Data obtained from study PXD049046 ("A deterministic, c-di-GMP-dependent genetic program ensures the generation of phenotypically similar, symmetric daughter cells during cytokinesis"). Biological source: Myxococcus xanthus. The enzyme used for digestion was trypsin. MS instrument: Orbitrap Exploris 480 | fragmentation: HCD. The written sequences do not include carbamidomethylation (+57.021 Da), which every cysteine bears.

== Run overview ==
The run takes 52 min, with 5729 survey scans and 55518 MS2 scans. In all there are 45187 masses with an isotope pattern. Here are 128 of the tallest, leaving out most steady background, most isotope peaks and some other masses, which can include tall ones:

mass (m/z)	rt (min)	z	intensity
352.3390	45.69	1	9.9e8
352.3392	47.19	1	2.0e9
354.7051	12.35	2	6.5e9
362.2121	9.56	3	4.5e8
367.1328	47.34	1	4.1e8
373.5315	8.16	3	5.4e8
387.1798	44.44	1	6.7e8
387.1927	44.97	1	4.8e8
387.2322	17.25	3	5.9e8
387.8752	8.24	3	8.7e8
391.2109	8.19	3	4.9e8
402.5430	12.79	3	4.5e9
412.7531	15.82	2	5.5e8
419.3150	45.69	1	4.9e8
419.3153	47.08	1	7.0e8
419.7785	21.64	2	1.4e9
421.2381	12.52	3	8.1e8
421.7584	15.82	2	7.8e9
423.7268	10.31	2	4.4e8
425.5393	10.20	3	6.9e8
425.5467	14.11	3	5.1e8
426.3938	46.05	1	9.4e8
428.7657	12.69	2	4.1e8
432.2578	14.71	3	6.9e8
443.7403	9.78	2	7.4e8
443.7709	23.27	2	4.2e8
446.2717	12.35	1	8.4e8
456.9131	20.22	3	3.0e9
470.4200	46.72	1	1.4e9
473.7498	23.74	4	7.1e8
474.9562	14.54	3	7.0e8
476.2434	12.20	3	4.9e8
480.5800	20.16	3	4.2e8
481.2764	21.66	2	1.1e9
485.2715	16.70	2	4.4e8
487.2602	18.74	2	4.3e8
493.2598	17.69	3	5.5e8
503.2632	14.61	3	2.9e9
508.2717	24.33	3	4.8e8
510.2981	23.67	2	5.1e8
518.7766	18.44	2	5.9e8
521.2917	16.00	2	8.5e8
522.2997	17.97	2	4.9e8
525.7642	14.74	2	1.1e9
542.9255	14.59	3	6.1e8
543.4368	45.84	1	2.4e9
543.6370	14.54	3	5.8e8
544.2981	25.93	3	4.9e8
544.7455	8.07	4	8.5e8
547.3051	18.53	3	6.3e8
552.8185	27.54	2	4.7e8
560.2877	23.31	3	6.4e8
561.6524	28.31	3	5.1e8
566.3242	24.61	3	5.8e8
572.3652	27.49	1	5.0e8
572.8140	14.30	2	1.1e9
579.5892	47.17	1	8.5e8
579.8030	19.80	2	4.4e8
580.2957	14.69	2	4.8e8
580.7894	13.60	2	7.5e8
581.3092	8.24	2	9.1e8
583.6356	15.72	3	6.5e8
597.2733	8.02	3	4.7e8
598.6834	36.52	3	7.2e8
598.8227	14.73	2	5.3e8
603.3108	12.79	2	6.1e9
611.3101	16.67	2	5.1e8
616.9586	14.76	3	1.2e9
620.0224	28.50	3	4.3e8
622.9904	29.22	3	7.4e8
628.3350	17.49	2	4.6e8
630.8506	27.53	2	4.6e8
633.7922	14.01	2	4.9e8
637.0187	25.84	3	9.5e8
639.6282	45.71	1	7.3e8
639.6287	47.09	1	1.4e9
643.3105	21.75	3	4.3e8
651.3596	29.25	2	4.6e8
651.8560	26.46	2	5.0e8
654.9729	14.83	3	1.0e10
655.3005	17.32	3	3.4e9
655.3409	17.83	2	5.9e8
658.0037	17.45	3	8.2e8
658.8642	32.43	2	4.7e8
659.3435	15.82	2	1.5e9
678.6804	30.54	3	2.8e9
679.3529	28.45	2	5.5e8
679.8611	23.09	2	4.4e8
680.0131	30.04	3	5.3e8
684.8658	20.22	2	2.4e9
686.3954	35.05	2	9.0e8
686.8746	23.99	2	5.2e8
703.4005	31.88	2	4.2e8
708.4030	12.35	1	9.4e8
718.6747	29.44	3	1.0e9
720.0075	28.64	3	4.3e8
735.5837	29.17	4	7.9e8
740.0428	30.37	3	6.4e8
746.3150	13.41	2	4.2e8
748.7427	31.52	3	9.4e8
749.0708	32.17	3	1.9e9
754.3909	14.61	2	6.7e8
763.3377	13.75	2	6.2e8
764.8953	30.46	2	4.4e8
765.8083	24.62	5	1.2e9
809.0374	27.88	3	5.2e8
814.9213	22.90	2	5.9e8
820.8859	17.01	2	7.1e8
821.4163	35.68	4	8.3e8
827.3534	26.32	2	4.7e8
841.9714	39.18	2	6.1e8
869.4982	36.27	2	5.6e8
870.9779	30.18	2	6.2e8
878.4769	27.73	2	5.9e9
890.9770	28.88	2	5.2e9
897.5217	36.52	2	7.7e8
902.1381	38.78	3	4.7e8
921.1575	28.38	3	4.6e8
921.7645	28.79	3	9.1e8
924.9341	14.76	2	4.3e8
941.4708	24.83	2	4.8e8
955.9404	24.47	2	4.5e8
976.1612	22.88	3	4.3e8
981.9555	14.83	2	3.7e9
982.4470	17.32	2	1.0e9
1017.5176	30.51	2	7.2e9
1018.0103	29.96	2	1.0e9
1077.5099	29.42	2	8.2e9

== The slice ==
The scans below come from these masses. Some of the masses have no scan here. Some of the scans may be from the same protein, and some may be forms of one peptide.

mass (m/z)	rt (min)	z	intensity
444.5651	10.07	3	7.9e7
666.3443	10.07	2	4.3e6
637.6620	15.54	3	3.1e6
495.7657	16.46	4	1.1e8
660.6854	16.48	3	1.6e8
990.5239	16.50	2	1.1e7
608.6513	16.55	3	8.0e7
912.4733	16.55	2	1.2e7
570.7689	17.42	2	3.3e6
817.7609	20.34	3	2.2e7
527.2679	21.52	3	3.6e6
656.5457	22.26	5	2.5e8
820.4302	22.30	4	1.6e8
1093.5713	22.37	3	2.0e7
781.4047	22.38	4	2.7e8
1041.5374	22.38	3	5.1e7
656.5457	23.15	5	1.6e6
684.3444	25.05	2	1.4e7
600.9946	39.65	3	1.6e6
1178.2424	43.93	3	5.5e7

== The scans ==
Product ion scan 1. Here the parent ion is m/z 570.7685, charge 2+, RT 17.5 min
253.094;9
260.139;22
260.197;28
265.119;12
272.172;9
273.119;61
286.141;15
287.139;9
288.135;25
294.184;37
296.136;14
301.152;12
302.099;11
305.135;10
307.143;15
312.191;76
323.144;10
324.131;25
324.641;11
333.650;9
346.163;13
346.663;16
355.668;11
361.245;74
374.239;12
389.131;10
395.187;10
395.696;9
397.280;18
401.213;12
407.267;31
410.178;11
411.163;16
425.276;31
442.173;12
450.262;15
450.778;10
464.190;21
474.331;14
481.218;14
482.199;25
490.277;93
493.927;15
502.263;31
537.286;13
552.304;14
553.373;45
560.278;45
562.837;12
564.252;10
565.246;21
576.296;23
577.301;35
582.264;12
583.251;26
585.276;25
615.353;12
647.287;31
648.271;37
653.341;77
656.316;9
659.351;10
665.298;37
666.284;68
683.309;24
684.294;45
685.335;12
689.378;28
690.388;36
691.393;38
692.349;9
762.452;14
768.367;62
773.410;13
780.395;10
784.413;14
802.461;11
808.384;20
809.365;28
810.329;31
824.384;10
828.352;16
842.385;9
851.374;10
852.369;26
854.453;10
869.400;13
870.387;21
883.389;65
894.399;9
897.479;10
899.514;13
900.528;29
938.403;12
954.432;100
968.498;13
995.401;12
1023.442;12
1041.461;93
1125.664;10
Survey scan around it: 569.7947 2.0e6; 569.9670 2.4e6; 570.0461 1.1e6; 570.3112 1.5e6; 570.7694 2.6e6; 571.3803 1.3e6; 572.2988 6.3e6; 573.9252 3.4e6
Leading candidate: VSADDYPAFR
Estimated confidence: 0.99
Protein: DUF3857 domain-containing protein (HNV28_13840, A0A7Y4MQX6)
Peak assignments: 490.277 (y_4), 653.341 (y_5), 768.367 (y_6), 883.389 (y_7), 954.432 (y_8), 1041.461 (y_9), 302.099 (internal ADD), 389.131 (internal SADD)
Probable second peptide in the scan: EAQKHDVPIISDGGIK, 3+, precursor 569.64. Ions: 260.197 (y_2), 374.239 (y_4), 576.296 (y_6), 689.378 (y_7), 802.461 (y_8), 899.514 (y_9)

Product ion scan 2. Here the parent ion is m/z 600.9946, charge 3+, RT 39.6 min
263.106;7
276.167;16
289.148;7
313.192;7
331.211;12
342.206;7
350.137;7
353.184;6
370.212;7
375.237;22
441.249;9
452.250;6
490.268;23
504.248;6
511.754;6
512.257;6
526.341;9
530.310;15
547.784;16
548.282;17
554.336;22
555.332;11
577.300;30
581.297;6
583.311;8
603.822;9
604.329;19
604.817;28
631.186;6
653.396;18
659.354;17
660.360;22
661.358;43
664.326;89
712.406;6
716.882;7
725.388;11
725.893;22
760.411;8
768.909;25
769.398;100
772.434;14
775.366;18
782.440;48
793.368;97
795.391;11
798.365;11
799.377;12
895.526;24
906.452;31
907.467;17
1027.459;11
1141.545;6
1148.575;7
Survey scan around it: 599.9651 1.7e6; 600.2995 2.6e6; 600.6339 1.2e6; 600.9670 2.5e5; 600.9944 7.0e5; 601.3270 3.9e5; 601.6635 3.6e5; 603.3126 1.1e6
Leading candidate: ALQQIVEILESSDVTR
Estimated confidence: 0.99
Protein: Biotin carboxyl carrier protein of acetyl-CoA carboxylase (accB, Q1D0B8)
Peak assignments: 276.167 (y_2), 375.237 (y_3), 490.268 (y_4), 577.300 (y_5), 289.148 (y_5²⁺), 664.326 (y_6), 793.368 (y_7), 906.452 (y_8), 1148.575 (y_10), 313.192 (b_3), 441.249 (b_4), 554.336 (b_5), 653.396 (b_6), 782.440 (b_7), 895.526 (b_8), 775.366 (y_7-H2O), 370.212 (internal LQQ)

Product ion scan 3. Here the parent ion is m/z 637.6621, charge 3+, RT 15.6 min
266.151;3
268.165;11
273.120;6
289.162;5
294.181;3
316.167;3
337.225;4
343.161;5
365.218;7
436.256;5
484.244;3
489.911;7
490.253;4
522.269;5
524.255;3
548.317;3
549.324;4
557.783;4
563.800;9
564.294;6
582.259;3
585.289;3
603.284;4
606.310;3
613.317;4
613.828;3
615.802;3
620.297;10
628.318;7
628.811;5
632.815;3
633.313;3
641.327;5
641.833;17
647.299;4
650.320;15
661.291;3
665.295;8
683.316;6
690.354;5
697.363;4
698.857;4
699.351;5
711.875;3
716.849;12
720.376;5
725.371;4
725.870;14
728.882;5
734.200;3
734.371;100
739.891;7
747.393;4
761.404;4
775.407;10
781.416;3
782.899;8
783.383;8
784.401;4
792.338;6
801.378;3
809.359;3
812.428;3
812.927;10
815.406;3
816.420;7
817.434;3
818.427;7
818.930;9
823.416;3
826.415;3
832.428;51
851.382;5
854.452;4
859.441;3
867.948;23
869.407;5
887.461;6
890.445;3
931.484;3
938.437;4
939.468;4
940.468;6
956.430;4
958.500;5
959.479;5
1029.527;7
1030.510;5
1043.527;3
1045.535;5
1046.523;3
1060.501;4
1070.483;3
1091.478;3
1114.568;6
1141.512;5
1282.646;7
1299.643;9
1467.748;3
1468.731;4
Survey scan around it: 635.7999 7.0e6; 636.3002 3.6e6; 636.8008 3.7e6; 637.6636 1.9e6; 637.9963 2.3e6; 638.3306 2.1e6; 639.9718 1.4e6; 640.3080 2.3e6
Leading candidate: GQGPETTIVHHAAPAPVAAS
Estimated confidence: 0.70
Protein: Biotin carboxyl carrier protein of acetyl-CoA carboxylase (accB, Q1D0B8), if the peptide is right
Peak assignments: 564.294 (y_12²⁺), 1299.643 (b_13), 650.320 (b_13²⁺), 698.857 (b_14²⁺), 1467.748 (b_15), 734.371 (b_15²⁺), 782.899 (b_16²⁺), 832.428 (b_17²⁺), 867.948 (b_18²⁺), 854.452 (y_18-H2O²⁺), 641.327 (b_13-H2O²⁺), 725.371 (b_15-H2O²⁺), 725.870 (b_15-NH3²⁺), 823.416 (b_17-H2O²⁺), 859.441 (b_18-NH3²⁺), 266.151 (internal PAP), 268.165 (internal APV), 365.218 (internal PAPV), 436.256 (internal PAPVA)

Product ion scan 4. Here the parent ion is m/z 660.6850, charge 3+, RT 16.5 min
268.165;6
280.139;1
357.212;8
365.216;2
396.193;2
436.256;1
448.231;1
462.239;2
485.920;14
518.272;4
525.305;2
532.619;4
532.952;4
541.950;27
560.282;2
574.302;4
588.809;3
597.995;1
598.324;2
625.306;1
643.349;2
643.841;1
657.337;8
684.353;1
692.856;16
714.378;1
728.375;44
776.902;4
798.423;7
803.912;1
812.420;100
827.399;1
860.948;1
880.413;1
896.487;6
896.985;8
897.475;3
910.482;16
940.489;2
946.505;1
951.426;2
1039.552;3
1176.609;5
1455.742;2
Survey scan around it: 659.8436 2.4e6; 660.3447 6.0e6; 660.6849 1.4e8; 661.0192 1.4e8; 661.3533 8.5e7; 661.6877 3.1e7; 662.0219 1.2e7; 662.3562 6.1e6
Leading candidate: RGQGPETTIVHHAAPAPVAA
Estimated confidence: 0.99
Protein: Biotin carboxyl carrier protein of acetyl-CoA carboxylase (accB, Q1D0B8)
Peak assignments: 357.212 (y_4), 525.305 (y_6), 625.306 (b_6), 827.399 (b_8), 940.489 (b_9), 1039.552 (b_10), 1176.609 (b_11), 588.809 (b_11²⁺), 657.337 (b_12²⁺), 692.856 (b_13²⁺), 1455.742 (b_14), 728.375 (b_14²⁺), 776.902 (b_15²⁺), 812.420 (b_16²⁺), 860.948 (b_17²⁺), 910.482 (b_18²⁺), 803.912 (b_16-NH3²⁺), 268.165 (internal APV), 280.139 (internal HAA), 365.216 (internal PAPV), 436.256 (internal PAPVA)

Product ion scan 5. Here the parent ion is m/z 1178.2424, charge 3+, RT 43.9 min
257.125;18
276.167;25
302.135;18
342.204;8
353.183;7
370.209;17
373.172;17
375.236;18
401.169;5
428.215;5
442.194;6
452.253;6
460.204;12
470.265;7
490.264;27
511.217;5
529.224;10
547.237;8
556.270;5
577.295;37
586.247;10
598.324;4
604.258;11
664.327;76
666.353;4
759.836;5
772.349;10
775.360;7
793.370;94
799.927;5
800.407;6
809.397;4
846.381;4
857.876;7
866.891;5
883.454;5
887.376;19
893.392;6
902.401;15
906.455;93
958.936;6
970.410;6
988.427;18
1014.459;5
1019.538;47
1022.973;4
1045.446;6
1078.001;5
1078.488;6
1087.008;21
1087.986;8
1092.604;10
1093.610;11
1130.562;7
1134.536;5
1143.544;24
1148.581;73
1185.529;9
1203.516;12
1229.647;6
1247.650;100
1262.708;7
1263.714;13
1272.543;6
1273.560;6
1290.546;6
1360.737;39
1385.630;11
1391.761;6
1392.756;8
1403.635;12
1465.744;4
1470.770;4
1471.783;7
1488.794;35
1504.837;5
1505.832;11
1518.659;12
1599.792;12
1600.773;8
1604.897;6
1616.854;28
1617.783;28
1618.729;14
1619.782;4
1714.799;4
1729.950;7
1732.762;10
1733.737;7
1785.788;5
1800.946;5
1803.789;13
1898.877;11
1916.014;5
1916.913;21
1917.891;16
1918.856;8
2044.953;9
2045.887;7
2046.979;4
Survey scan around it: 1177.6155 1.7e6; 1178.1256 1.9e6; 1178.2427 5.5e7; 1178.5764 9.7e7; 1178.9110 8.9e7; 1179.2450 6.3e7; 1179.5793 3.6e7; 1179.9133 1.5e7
Against scan 2, this peptide measures about 1731.74 Da heavier. Shared peaks include scan 2's y_2, y_3, y_4, y_5, y_6, y_7, y_8 and y_10.
Leading candidate: TEAASSGPADTGGTSLDVDALQQIVEILESSDVTR
Estimated confidence: 0.99
Protein: Biotin carboxyl carrier protein of acetyl-CoA carboxylase (accB, Q1D0B8)
Peak assignments: 276.167 (y_2), 375.236 (y_3), 490.264 (y_4), 577.295 (y_5), 664.327 (y_6), 793.370 (y_7), 906.455 (y_8), 1019.538 (y_9), 1148.581 (y_10), 1247.650 (y_11), 1360.737 (y_12), 1488.794 (y_13), 1616.854 (y_14), 1729.950 (y_15), 1916.014 (y_17), 302.135 (b_3), 373.172 (b_4), 460.204 (b_5), 547.237 (b_6), 604.258 (b_7), 772.349 (b_9), 887.376 (b_10), 988.427 (b_11), 1045.446 (b_12), 1203.516 (b_14), 1290.546 (b_15), 1403.635 (b_16), 1518.659 (b_17), 1732.762 (b_19), 1803.789 (b_20), 775.360 (y_7-H2O), 1130.562 (y_10-H2O), 1229.647 (y_11-H2O), 1470.770 (y_13-H2O), 799.927 (y_14-H2O²⁺), 442.194 (b_5-H2O), 529.224 (b_6-H2O), 586.247 (b_7-H2O), 970.410 (b_11-H2O), 1272.543 (b_15-H2O), 1385.630 (b_16-H2O), 1785.788 (b_20-H2O), 1898.877 (b_21-H2O), 257.125 (internal QQ), 342.204 (internal IVE), 370.209 (internal LQQ), 401.169 (internal DVDA), 428.215 (internal DALQ), 470.265 (internal QIVE), 1471.783 (y_13-H2O iso1)

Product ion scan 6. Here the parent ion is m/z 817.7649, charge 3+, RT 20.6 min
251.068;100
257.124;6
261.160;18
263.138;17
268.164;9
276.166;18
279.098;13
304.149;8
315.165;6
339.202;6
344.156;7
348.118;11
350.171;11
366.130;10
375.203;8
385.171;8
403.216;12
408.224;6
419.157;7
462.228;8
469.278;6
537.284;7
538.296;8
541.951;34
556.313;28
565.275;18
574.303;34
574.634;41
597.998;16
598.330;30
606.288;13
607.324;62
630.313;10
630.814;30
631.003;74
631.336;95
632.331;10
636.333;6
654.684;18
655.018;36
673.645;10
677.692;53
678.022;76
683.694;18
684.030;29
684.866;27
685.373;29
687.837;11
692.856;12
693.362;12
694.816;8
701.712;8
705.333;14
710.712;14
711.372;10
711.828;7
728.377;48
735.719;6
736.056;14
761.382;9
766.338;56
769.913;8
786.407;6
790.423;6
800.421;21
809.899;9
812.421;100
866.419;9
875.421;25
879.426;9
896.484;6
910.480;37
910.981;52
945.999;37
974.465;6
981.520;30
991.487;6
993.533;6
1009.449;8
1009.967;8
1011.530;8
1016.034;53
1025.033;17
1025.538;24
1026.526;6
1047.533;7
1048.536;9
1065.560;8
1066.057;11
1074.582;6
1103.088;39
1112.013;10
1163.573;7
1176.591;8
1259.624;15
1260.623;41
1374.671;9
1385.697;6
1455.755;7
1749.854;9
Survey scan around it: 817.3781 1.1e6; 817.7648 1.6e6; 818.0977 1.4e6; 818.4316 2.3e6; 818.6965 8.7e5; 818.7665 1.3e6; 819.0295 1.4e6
Against scan 4, this peptide measures about 471.24 Da heavier. Shared peaks include scan 4's b_13²⁺, b_14, b_14²⁺, b_16²⁺ and b_18²⁺.
Leading candidate: RGQGPETTIVHHAAPAPVAASVGVE
Estimated confidence: 0.80
Protein: Biotin carboxyl carrier protein of acetyl-CoA carboxylase (accB, Q1D0B8), if the peptide is right
Peak assignments: 304.149 (y_3), 403.216 (y_4), 632.331 (y_7), 692.856 (b_13²⁺), 1455.755 (b_14), 728.377 (b_14²⁺), 812.421 (b_16²⁺), 910.480 (b_18²⁺), 945.999 (b_19²⁺), 981.520 (b_20²⁺), 1025.033 (b_21²⁺), 1074.582 (b_22²⁺), 1103.088 (b_23²⁺), 462.228 (b_9-NH3²⁺), 1016.034 (b_21-H2O²⁺), 1065.560 (b_22-H2O²⁺), 1066.057 (b_22-NH3²⁺), 268.164 (internal APV), 315.165 (internal ASVG), 339.202 (internal APVA), 385.171 (internal GPET), 693.362 (b_13²⁺ iso1), 910.981 (b_18²⁺ iso1), 1025.538 (b_21²⁺ iso1)

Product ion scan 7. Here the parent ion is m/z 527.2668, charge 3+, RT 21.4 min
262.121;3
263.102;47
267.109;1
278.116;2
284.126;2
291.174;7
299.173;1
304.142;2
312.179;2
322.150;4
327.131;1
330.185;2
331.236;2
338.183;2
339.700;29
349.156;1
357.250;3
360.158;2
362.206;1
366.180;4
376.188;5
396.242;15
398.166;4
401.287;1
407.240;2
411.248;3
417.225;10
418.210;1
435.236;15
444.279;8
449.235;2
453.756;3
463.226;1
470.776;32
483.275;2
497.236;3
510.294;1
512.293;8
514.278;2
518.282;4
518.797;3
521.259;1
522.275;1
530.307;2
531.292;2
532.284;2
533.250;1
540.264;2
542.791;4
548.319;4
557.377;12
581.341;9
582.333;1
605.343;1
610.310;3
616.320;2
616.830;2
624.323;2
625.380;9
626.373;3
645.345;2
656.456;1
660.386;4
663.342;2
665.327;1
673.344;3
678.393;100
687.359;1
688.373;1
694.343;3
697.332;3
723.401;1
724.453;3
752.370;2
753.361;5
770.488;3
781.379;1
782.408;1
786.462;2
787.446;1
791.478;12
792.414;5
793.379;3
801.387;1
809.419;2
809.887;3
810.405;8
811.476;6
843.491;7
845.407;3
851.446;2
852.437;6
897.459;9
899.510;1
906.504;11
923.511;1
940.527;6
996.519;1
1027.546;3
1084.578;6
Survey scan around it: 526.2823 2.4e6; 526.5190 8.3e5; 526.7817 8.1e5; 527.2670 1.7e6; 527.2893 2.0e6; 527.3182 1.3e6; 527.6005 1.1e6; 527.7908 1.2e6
Leading candidate: AYNFGSESVLTVHR
Estimated confidence: 0.90
Protein: Membrane associated protein (taD, Q9XB05)
Peak assignments: 312.179 (y_2), 411.248 (y_3), 512.293 (y_4), 625.380 (y_5), 724.453 (y_6), 811.476 (y_7), 940.527 (y_8), 1027.546 (y_9), 514.278 (y_9²⁺), 1084.578 (y_10), 542.791 (y_10²⁺), 616.320 (y_11²⁺), 673.344 (y_12²⁺), 449.235 (y_12³⁺), 349.156 (b_3), 923.511 (y_8-NH3), 694.343 (b_13-H2O²⁺), 521.259 (prec-H2O³⁺)
Probable second peptide in the scan: FDIPHSLPK, 2+, precursor 527.29. Ions: 263.102 (b_2), 357.250 (y_3), 376.188 (b_3), 444.279 (y_4), 581.341 (y_5), 678.393 (y_6), 697.332 (b_6), 791.478 (y_7), 906.504 (y_8)

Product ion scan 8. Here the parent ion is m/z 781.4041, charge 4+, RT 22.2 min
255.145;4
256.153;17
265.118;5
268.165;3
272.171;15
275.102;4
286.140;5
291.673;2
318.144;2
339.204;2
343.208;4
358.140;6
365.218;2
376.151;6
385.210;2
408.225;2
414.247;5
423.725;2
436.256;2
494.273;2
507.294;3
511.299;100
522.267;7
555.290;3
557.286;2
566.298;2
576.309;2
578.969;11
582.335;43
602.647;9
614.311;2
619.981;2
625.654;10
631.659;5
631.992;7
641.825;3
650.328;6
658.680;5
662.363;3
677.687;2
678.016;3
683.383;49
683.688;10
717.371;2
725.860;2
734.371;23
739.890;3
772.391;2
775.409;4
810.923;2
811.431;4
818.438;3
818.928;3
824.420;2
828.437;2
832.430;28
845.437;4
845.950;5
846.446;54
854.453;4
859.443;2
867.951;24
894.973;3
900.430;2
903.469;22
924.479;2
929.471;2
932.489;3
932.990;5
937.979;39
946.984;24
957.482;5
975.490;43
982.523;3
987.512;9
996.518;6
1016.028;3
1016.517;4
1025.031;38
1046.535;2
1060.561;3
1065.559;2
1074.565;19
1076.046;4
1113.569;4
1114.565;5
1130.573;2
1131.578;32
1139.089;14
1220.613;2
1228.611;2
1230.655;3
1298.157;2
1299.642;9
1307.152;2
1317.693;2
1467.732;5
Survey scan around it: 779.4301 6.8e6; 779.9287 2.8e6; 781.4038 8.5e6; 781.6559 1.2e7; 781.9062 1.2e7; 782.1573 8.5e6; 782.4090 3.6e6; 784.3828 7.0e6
Leading candidate: GQGPETTIVHHAAPAPVAASVGVEYTAPAAPR
Estimated confidence: 0.99
Protein: Biotin carboxyl carrier protein of acetyl-CoA carboxylase (accB, Q1D0B8)
Peak assignments: 272.171 (y_2), 343.208 (y_3), 414.247 (y_4), 511.299 (y_5), 256.153 (y_5²⁺), 582.335 (y_6), 291.673 (y_6²⁺), 683.383 (y_7), 846.446 (y_8), 423.725 (y_8²⁺), 975.490 (y_9), 1074.565 (y_10), 1131.578 (y_11), 566.298 (y_11²⁺), 1230.655 (y_12), 828.437 (y_17²⁺), 1228.611 (b_12), 1299.642 (b_13), 650.328 (b_13²⁺), 1467.732 (b_15), 734.371 (b_15²⁺), 522.267 (b_16³⁺), 832.430 (b_17²⁺), 555.290 (b_17³⁺), 867.951 (b_18²⁺), 578.969 (b_18³⁺), 903.469 (b_19²⁺), 602.647 (b_19³⁺), 946.984 (b_20²⁺), 631.659 (b_20³⁺), 996.518 (b_21²⁺), 1025.031 (b_22²⁺), 683.688 (b_22³⁺), 1139.089 (b_24²⁺), 1220.613 (b_25²⁺), 255.145 (y_2-NH3), 494.273 (y_5-NH3), 957.482 (y_9-H2O), 1113.569 (y_11-H2O), 557.286 (y_11-H2O²⁺), 725.860 (b_15-NH3²⁺), 859.443 (b_18-NH3²⁺), 937.979 (b_20-H2O²⁺), 987.512 (b_21-H2O²⁺), 1016.028 (b_22-H2O²⁺), 1016.517 (b_22-NH3²⁺), 1065.559 (b_23-H2O²⁺), 1130.573 (b_24-NH3²⁺), 265.118 (internal YT), 268.165 (internal APV), 286.140 (internal GVE), 339.204 (internal APVA), 365.218 (internal PAPV), 385.210 (internal VGVE), 436.256 (internal PAPVA), 507.294 (internal PAPVAA), 631.992 (b_20³⁺ iso1), 1114.565 (y_11-H2O iso1)

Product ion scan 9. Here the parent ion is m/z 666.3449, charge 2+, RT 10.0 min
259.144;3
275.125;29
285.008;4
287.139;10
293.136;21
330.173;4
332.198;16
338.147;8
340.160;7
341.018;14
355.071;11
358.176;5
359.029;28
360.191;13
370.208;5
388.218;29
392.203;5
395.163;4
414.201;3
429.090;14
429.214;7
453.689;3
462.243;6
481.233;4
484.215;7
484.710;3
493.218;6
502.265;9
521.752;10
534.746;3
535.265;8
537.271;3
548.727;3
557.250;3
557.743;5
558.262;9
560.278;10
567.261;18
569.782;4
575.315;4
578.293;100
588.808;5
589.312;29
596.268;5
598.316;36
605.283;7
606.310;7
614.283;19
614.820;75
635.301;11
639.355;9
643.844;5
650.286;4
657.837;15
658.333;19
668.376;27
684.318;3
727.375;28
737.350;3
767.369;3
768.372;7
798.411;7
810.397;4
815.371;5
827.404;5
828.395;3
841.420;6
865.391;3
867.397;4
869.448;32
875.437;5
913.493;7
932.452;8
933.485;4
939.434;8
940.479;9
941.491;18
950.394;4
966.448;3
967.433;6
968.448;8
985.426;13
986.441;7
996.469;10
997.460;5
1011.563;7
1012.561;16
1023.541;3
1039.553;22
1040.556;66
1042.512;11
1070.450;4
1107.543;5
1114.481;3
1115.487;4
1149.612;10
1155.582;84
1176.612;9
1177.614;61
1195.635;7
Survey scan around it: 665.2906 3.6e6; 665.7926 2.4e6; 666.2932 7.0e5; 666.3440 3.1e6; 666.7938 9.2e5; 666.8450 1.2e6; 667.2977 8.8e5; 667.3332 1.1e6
Leading candidate: RGQGPETTIVHH
Estimated confidence: 0.30
Protein: Biotin carboxyl carrier protein of acetyl-CoA carboxylase (accB, Q1D0B8), if the peptide is right
Peak assignments: 293.136 (y_2), 392.203 (y_3), 933.485 (y_8), 827.404 (b_8), 414.201 (b_8²⁺), 940.479 (b_9), 1039.553 (b_10), 1176.612 (b_11), 588.808 (b_11²⁺), 275.125 (y_2-H2O), 1011.563 (a_10), 657.837 (prec-NH3²⁺), 658.333 (prec-NH3²⁺ iso1)

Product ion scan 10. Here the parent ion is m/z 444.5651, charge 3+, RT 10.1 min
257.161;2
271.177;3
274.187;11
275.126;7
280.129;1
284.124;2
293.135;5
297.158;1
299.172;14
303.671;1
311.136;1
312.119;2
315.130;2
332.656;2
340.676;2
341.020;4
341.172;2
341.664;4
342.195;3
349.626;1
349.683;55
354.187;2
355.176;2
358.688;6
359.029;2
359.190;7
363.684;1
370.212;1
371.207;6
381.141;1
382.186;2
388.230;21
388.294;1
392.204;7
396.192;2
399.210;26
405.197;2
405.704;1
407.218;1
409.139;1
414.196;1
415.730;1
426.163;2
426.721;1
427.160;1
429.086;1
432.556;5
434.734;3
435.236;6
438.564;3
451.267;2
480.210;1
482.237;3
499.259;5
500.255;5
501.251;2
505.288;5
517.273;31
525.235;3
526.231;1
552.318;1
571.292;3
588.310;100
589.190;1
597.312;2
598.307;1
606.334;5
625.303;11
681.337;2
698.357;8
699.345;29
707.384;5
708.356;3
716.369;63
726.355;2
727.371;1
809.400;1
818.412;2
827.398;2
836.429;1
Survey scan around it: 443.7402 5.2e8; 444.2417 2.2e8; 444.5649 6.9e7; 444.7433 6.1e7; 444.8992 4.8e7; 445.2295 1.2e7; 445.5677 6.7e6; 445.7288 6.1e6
Leading candidate: RGQGPETTIVHH
Estimated confidence: 0.99
Protein: Biotin carboxyl carrier protein of acetyl-CoA carboxylase (accB, Q1D0B8)
Peak assignments: 293.135 (y_2), 392.204 (y_3), 505.288 (y_4), 606.334 (y_5), 303.671 (y_5²⁺), 707.384 (y_6), 836.429 (y_7), 342.195 (b_3), 399.210 (b_4), 625.303 (b_6), 726.355 (b_7), 363.684 (b_7²⁺), 827.398 (b_8), 414.196 (b_8²⁺), 275.126 (y_2-H2O), 818.412 (y_7-H2O), 382.186 (b_4-NH3), 809.400 (b_8-H2O), 405.197 (b_8-H2O²⁺), 597.312 (a_6), 698.357 (a_7), 438.564 (prec-H2O³⁺)

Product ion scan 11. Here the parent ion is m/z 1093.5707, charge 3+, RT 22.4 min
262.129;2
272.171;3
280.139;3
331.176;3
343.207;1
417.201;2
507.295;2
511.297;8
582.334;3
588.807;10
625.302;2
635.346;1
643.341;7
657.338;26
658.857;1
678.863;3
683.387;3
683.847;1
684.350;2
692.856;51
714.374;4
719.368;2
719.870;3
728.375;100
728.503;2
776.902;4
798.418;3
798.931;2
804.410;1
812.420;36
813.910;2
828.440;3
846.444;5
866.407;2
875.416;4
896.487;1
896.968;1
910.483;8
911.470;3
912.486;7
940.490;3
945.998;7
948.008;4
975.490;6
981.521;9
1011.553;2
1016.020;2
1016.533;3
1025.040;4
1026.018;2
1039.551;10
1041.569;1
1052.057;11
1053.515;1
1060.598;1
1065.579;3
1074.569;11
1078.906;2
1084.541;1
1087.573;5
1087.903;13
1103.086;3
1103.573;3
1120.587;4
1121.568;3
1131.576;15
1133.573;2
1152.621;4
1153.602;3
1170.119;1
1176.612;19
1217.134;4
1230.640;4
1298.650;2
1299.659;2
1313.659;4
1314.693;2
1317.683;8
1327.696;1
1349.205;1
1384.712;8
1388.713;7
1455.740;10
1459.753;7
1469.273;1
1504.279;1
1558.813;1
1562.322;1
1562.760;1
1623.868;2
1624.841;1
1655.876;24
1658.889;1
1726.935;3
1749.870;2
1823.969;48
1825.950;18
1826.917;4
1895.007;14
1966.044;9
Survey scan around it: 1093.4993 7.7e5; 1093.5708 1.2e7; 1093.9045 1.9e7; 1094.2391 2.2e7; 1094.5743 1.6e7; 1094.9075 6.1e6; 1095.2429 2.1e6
Compared with scan 8, this peptide measures about 156.10 Da heavier. Recurring here: scan 8's y_6, y_7, y_8, y_9, y_10, y_11, y_12 and y_17²⁺. Shifted by that mass, divided by the ion's charge: that scan's b_12 to 1384.712 (b_13 here), b_13 to 1455.740 (b_14 here), b_13²⁺ to 728.375 (b_14²⁺ here), b_15²⁺ to 812.420 (b_16²⁺ here), b_17²⁺ to 910.483 (b_18²⁺ here).
Leading candidate: RGQGPETTIVHHAAPAPVAASVGVEYTAPAAPR
Estimated confidence: 0.99
Protein: Biotin carboxyl carrier protein of acetyl-CoA carboxylase (accB, Q1D0B8)
Peak assignments: 272.171 (y_2), 343.207 (y_3), 511.297 (y_5), 582.334 (y_6), 683.387 (y_7), 846.444 (y_8), 975.490 (y_9), 1074.569 (y_10), 1131.576 (y_11), 1230.640 (y_12), 1317.683 (y_13), 1388.713 (y_14), 1459.753 (y_15), 1558.813 (y_16), 1655.876 (y_17), 828.440 (y_17²⁺), 1726.935 (y_18), 1823.969 (y_19), 912.486 (y_19²⁺), 1895.007 (y_20), 948.008 (y_20²⁺), 1966.044 (y_21), 1052.057 (y_22²⁺), 1120.587 (y_23²⁺), 1170.119 (y_24²⁺), 1327.696 (y_27²⁺), 1469.273 (y_30²⁺), 625.302 (b_6), 940.490 (b_9), 1039.551 (b_10), 1176.612 (b_11), 588.807 (b_11²⁺), 1313.659 (b_12), 657.338 (b_12²⁺), 1384.712 (b_13), 692.856 (b_13²⁺), 1455.740 (b_14), 728.375 (b_14²⁺), 776.902 (b_15²⁺), 812.420 (b_16²⁺), 910.483 (b_18²⁺), 945.998 (b_19²⁺), 981.521 (b_20²⁺), 1025.040 (b_21²⁺), 1103.086 (b_23²⁺), 1152.621 (b_24²⁺), 1217.134 (b_25²⁺), 1298.650 (b_26²⁺), 1349.205 (b_27²⁺), 1504.279 (b_31²⁺), 1299.659 (y_13-H2O), 683.847 (b_13-H2O²⁺), 684.350 (b_13-NH3²⁺), 719.368 (b_14-H2O²⁺), 719.870 (b_14-NH3²⁺), 1016.020 (b_21-H2O²⁺), 1016.533 (b_21-NH3²⁺), 1065.579 (b_22-H2O²⁺), 1011.553 (a_10), 1087.573 (prec-H2O³⁺), 1087.903 (prec-NH3³⁺), 280.139 (internal HAA), 417.201 (internal HHAA), 507.295 (internal PAPVAA)

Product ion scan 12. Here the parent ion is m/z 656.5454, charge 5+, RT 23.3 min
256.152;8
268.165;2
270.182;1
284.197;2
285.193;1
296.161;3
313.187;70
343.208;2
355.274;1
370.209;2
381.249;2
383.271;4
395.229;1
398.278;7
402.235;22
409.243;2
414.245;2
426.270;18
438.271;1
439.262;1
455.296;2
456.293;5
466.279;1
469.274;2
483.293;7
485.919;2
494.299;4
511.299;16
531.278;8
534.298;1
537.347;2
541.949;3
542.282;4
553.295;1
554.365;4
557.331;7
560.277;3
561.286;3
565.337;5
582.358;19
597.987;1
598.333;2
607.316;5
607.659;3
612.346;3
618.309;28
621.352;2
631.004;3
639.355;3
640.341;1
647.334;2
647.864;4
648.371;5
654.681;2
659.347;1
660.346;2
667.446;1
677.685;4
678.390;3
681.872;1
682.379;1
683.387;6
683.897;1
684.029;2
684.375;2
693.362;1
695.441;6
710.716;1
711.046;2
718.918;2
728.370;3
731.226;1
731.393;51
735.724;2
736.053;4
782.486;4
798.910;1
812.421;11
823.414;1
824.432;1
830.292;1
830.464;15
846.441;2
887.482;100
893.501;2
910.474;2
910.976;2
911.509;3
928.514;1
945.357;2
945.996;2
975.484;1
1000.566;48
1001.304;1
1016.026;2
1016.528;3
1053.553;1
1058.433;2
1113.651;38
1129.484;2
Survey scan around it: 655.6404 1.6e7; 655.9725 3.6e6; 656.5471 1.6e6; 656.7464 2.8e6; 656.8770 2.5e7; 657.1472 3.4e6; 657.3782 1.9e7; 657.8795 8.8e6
The same neutral mass as scan 11, at another charge. The peaks in common include that scan's b_16²⁺, b_18²⁺, b_19²⁺, y_3, y_5, y_7, y_8 and y_9.
Leading candidate: RGQGPETTIVHHAAPAPVAASVGVEYTAPAAPR
Estimated confidence: 0.90
Protein: Biotin carboxyl carrier protein of acetyl-CoA carboxylase (accB, Q1D0B8)
Peak assignments: 343.208 (y_3), 414.245 (y_4), 511.299 (y_5), 256.152 (y_5²⁺), 683.387 (y_7), 846.441 (y_8), 975.484 (y_9), 659.347 (y_13²⁺), 728.370 (b_14²⁺), 485.919 (b_14³⁺), 812.421 (b_16²⁺), 541.949 (b_16³⁺), 910.474 (b_18²⁺), 607.316 (b_18³⁺), 945.996 (b_19²⁺), 631.004 (b_19³⁺), 654.681 (b_20³⁺), 735.724 (b_23³⁺), 1016.026 (b_21-H2O²⁺), 1016.528 (b_21-NH3²⁺), 542.282 (b_16³⁺ iso1), 736.053 (b_23³⁺ iso1), 910.976 (b_18²⁺ iso1)
Probable second peptide in the scan: AQLLGVISEPASK, 2+, precursor 656.88. Ions: 313.187 (b_3), 402.235 (y_4), 426.270 (b_4), 483.293 (b_5), 531.278 (y_5), 582.358 (b_6), 618.309 (y_6), 695.441 (b_7), 731.393 (y_7), 830.464 (y_8), 887.482 (y_9), 1000.566 (y_10), 1113.651 (y_11)

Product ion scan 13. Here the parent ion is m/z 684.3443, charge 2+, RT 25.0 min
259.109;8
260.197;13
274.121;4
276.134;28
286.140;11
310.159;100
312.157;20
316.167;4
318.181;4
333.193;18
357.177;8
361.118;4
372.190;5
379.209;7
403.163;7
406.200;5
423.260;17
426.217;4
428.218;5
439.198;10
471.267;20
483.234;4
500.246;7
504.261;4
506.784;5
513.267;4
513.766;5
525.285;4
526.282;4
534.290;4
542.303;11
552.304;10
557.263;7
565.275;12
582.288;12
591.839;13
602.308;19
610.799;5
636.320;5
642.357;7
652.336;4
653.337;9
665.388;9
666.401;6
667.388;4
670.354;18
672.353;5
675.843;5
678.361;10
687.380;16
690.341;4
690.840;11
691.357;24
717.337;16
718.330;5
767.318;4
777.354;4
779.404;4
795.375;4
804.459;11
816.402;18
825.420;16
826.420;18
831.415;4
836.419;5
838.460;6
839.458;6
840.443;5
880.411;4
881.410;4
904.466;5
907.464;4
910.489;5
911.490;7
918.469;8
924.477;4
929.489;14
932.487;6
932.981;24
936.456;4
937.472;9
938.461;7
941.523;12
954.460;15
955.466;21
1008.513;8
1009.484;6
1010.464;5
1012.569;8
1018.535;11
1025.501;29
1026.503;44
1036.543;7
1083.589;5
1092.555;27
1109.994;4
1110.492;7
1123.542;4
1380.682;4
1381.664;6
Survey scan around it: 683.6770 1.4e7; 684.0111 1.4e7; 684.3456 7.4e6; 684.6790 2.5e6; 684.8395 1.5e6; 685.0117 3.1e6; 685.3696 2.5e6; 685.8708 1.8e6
Leading candidate: FQYLVDMPQAR
Estimated confidence: 0.99
Protein: DUF3857 domain-containing protein (HNV28_13840, A0A7Y4MQX6)
Peak assignments: 471.267 (y_4), 602.308 (y_5), 717.337 (y_6), 816.402 (y_7), 929.489 (y_8), 1092.555 (y_9), 276.134 (b_2), 439.198 (b_3), 259.109 (b_2-NH3)

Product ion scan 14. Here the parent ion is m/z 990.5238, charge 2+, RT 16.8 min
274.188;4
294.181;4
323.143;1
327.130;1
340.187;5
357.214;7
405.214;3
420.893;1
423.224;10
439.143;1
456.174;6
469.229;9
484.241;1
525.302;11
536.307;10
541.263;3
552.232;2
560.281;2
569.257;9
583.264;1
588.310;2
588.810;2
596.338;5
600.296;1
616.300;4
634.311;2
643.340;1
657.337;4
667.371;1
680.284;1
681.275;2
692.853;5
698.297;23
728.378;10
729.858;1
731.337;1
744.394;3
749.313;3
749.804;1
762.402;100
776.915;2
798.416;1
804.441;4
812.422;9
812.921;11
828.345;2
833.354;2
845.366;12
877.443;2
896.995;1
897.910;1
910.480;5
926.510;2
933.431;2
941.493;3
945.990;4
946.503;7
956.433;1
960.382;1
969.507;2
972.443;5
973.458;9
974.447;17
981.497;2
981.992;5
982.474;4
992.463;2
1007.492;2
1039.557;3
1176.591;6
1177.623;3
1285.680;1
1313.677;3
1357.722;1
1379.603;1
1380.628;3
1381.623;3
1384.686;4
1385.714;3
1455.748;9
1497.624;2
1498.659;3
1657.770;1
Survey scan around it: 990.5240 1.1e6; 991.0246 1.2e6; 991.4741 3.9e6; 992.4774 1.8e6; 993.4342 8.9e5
The same neutral mass as scan 4, in a different charge state and at about the same time. The peaks in common include scan 4's b_13²⁺, b_14, b_14²⁺, b_15²⁺, b_16²⁺, b_18²⁺, y_4 and y_6.
Leading candidate: RGQGPETTIVHHAAPAPVAA
Estimated confidence: 0.90
Protein: Biotin carboxyl carrier protein of acetyl-CoA carboxylase (accB, Q1D0B8)
Peak assignments: 357.214 (y_4), 525.302 (y_6), 596.338 (y_7), 667.371 (y_8), 804.441 (y_9), 941.493 (y_10), 1039.557 (b_10), 1176.591 (b_11), 588.810 (b_11²⁺), 1313.677 (b_12), 657.337 (b_12²⁺), 1384.686 (b_13), 692.853 (b_13²⁺), 1455.748 (b_14), 728.378 (b_14²⁺), 776.915 (b_15²⁺), 812.422 (b_16²⁺), 910.480 (b_18²⁺), 945.990 (b_19²⁺), 1285.680 (a_12), 981.992 (prec-NH3²⁺), 812.921 (b_16²⁺ iso1)

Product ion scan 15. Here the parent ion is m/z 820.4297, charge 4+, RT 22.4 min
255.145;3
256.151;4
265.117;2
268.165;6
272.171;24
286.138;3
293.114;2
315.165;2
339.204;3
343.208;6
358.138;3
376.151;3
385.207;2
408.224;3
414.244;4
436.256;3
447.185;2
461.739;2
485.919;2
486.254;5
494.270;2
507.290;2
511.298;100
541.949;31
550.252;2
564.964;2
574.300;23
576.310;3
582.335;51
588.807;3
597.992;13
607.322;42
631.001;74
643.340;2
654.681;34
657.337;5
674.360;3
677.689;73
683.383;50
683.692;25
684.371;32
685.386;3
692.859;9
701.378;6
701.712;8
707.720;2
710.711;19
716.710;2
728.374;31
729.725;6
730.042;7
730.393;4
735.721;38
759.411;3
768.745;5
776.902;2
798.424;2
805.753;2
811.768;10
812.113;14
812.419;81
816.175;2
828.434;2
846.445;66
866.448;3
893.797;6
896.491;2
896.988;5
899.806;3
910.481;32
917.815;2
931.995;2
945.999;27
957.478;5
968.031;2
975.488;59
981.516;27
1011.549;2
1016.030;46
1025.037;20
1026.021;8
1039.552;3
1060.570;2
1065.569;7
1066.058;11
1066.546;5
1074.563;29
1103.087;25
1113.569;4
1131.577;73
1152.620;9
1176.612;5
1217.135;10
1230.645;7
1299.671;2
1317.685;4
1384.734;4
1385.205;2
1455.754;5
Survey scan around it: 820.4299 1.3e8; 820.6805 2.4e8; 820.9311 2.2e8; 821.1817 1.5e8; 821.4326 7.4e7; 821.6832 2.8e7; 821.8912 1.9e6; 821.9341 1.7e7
Same neutral mass as scan 11, at another charge and at about the same time. Shared peaks include scan 11's y_7, y_8, y_9, y_10, y_11, y_12, y_13 and y_17²⁺.
Leading candidate: RGQGPETTIVHHAAPAPVAASVGVEYTAPAAPR
Estimated confidence: 0.99
Protein: Biotin carboxyl carrier protein of acetyl-CoA carboxylase (accB, Q1D0B8)
Peak assignments: 272.171 (y_2), 343.208 (y_3), 414.244 (y_4), 511.298 (y_5), 256.151 (y_5²⁺), 582.335 (y_6), 683.383 (y_7), 846.445 (y_8), 975.488 (y_9), 1074.563 (y_10), 1131.577 (y_11), 1230.645 (y_12), 1317.685 (y_13), 828.434 (y_17²⁺), 1039.552 (b_10), 1176.612 (b_11), 588.807 (b_11²⁺), 657.337 (b_12²⁺), 692.859 (b_13²⁺), 1455.754 (b_14), 728.374 (b_14²⁺), 485.919 (b_14³⁺), 776.902 (b_15²⁺), 812.419 (b_16²⁺), 541.949 (b_16³⁺), 574.300 (b_17³⁺), 910.481 (b_18²⁺), 607.322 (b_18³⁺), 945.999 (b_19²⁺), 631.001 (b_19³⁺), 981.516 (b_20²⁺), 654.681 (b_20³⁺), 1025.037 (b_21²⁺), 683.692 (b_21³⁺), 716.710 (b_22³⁺), 1103.087 (b_23²⁺), 735.721 (b_23³⁺), 1152.620 (b_24²⁺), 768.745 (b_24³⁺), 1217.135 (b_25²⁺), 255.145 (y_2-NH3), 494.270 (y_5-NH3), 957.478 (y_9-H2O), 1113.569 (y_11-H2O), 1299.671 (y_13-H2O), 461.739 (b_9-H2O²⁺), 1016.030 (b_21-H2O²⁺), 1065.569 (b_22-H2O²⁺), 1066.058 (b_22-NH3²⁺), 816.175 (prec-NH3⁴⁺), 265.117 (internal YT), 268.165 (internal APV), 286.138 (internal GVE), 293.114 (internal EY), 315.165 (internal ASVG), 339.204 (internal APVA), 385.207 (internal VGVE), 436.256 (internal PAPVA), 507.290 (internal PAPVAA)

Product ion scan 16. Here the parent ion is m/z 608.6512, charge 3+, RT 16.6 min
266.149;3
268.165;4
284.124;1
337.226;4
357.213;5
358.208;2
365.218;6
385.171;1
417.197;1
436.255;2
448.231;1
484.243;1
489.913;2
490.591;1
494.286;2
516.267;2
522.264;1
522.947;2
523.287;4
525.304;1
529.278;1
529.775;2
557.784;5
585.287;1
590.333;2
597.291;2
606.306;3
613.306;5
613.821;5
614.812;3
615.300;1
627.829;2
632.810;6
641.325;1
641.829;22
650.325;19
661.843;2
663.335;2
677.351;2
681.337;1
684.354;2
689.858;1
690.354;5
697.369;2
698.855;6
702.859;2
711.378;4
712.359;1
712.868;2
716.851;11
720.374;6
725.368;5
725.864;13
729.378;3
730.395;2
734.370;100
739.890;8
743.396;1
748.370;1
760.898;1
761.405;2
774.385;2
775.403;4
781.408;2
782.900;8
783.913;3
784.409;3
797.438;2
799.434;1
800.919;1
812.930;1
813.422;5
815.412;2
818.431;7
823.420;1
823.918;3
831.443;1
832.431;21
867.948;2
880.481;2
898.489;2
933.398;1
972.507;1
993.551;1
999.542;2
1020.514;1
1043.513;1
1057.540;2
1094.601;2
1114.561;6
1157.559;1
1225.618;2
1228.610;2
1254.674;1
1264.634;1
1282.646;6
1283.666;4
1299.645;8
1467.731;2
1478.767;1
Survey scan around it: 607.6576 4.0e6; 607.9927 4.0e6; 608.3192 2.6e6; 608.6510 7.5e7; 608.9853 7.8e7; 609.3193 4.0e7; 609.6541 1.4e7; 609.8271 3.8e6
Compared with scan 14, this peptide measures about 156.10 Da lighter. Recurring here: scan 14's y_4 and y_6. Shifted by that mass, divided by the ion's charge: scan 14's b_12 to 1157.559 (b_11 here), b_13 to 1228.610 (b_12 here), b_13²⁺ to 614.812 (b_12²⁺ here), b_14 to 1299.645 (b_13 here), b_14²⁺ to 650.325 (b_13²⁺ here).
Leading candidate: GQGPETTIVHHAAPAPVAA
Estimated confidence: 0.99
Protein: Biotin carboxyl carrier protein of acetyl-CoA carboxylase (accB, Q1D0B8)
Peak assignments: 357.213 (y_4), 525.304 (y_6), 1020.514 (b_10), 1157.559 (b_11), 1228.610 (b_12), 614.812 (b_12²⁺), 1299.645 (b_13), 650.325 (b_13²⁺), 698.855 (b_14²⁺), 1467.731 (b_15), 734.370 (b_15²⁺), 782.900 (b_16²⁺), 832.431 (b_17²⁺), 867.948 (b_18²⁺), 641.325 (b_13-H2O²⁺), 689.858 (b_14-H2O²⁺), 725.368 (b_15-H2O²⁺), 725.864 (b_15-NH3²⁺), 774.385 (b_16-NH3²⁺), 823.420 (b_17-H2O²⁺), 823.918 (b_17-NH3²⁺), 266.149 (internal PAP), 268.165 (internal APV), 284.124 (internal GPE), 365.218 (internal PAPV), 385.171 (internal GPET), 417.197 (internal HHAA), 436.255 (internal PAPVA)

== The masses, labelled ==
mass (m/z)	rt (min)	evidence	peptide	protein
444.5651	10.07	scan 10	RGQGPETTIVHH	accB
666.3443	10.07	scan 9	RGQGPETTIVHH (only a guess)	accB, if the peptide is right
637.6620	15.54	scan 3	GQGPETTIVHHAAPAPVAAS (uncertain)	accB, if the peptide is right
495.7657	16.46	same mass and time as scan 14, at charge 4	RGQGPETTIVHHAAPAPVAA	accB
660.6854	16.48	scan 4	RGQGPETTIVHHAAPAPVAA	accB
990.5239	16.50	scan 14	RGQGPETTIVHHAAPAPVAA	accB
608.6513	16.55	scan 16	GQGPETTIVHHAAPAPVAA	accB
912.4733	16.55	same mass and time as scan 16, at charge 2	GQGPETTIVHHAAPAPVAA	accB
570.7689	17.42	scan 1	VSADDYPAFR	DUF3857 domain-containing protein (A0A7Y4MQX6)
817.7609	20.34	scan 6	RGQGPETTIVHHAAPAPVAASVGVE (uncertain)	accB, if the peptide is right
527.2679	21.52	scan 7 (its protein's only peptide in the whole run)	AYNFGSESVLTVHR	taD (rests on one peptide)
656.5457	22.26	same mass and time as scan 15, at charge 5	RGQGPETTIVHHAAPAPVAASVGVEYTAPAAPR	accB
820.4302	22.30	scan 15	RGQGPETTIVHHAAPAPVAASVGVEYTAPAAPR	accB
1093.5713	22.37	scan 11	RGQGPETTIVHHAAPAPVAASVGVEYTAPAAPR	accB
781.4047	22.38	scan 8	GQGPETTIVHHAAPAPVAASVGVEYTAPAAPR	accB
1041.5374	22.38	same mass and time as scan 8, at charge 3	GQGPETTIVHHAAPAPVAASVGVEYTAPAAPR	accB
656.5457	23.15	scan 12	RGQGPETTIVHHAAPAPVAASVGVEYTAPAAPR	accB
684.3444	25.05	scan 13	FQYLVDMPQAR	DUF3857 domain-containing protein (A0A7Y4MQX6)
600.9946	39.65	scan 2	ALQQIVEILESSDVTR	accB
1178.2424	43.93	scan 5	TEAASSGPADTGGTSLDVDALQQIVEILESSDVTR	accB

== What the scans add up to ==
- Scans 1 and 13: 2 peptides of DUF3857 domain-containing protein (HNV28_13840, A0A7Y4MQX6). These scans cover residues 469-479 and 897-906 of its 934 residues.
- Scans 2, 4, 5, 8, 10, 11, 12, 14, 15 and 16: 7 peptides of Biotin carboxyl carrier protein of acetyl-CoA carboxylase (accB, Q1D0B8). These scans cover residues 16-50 and 64-96 of its 199 residues. Scans 3, 6 and 9 may belong here too.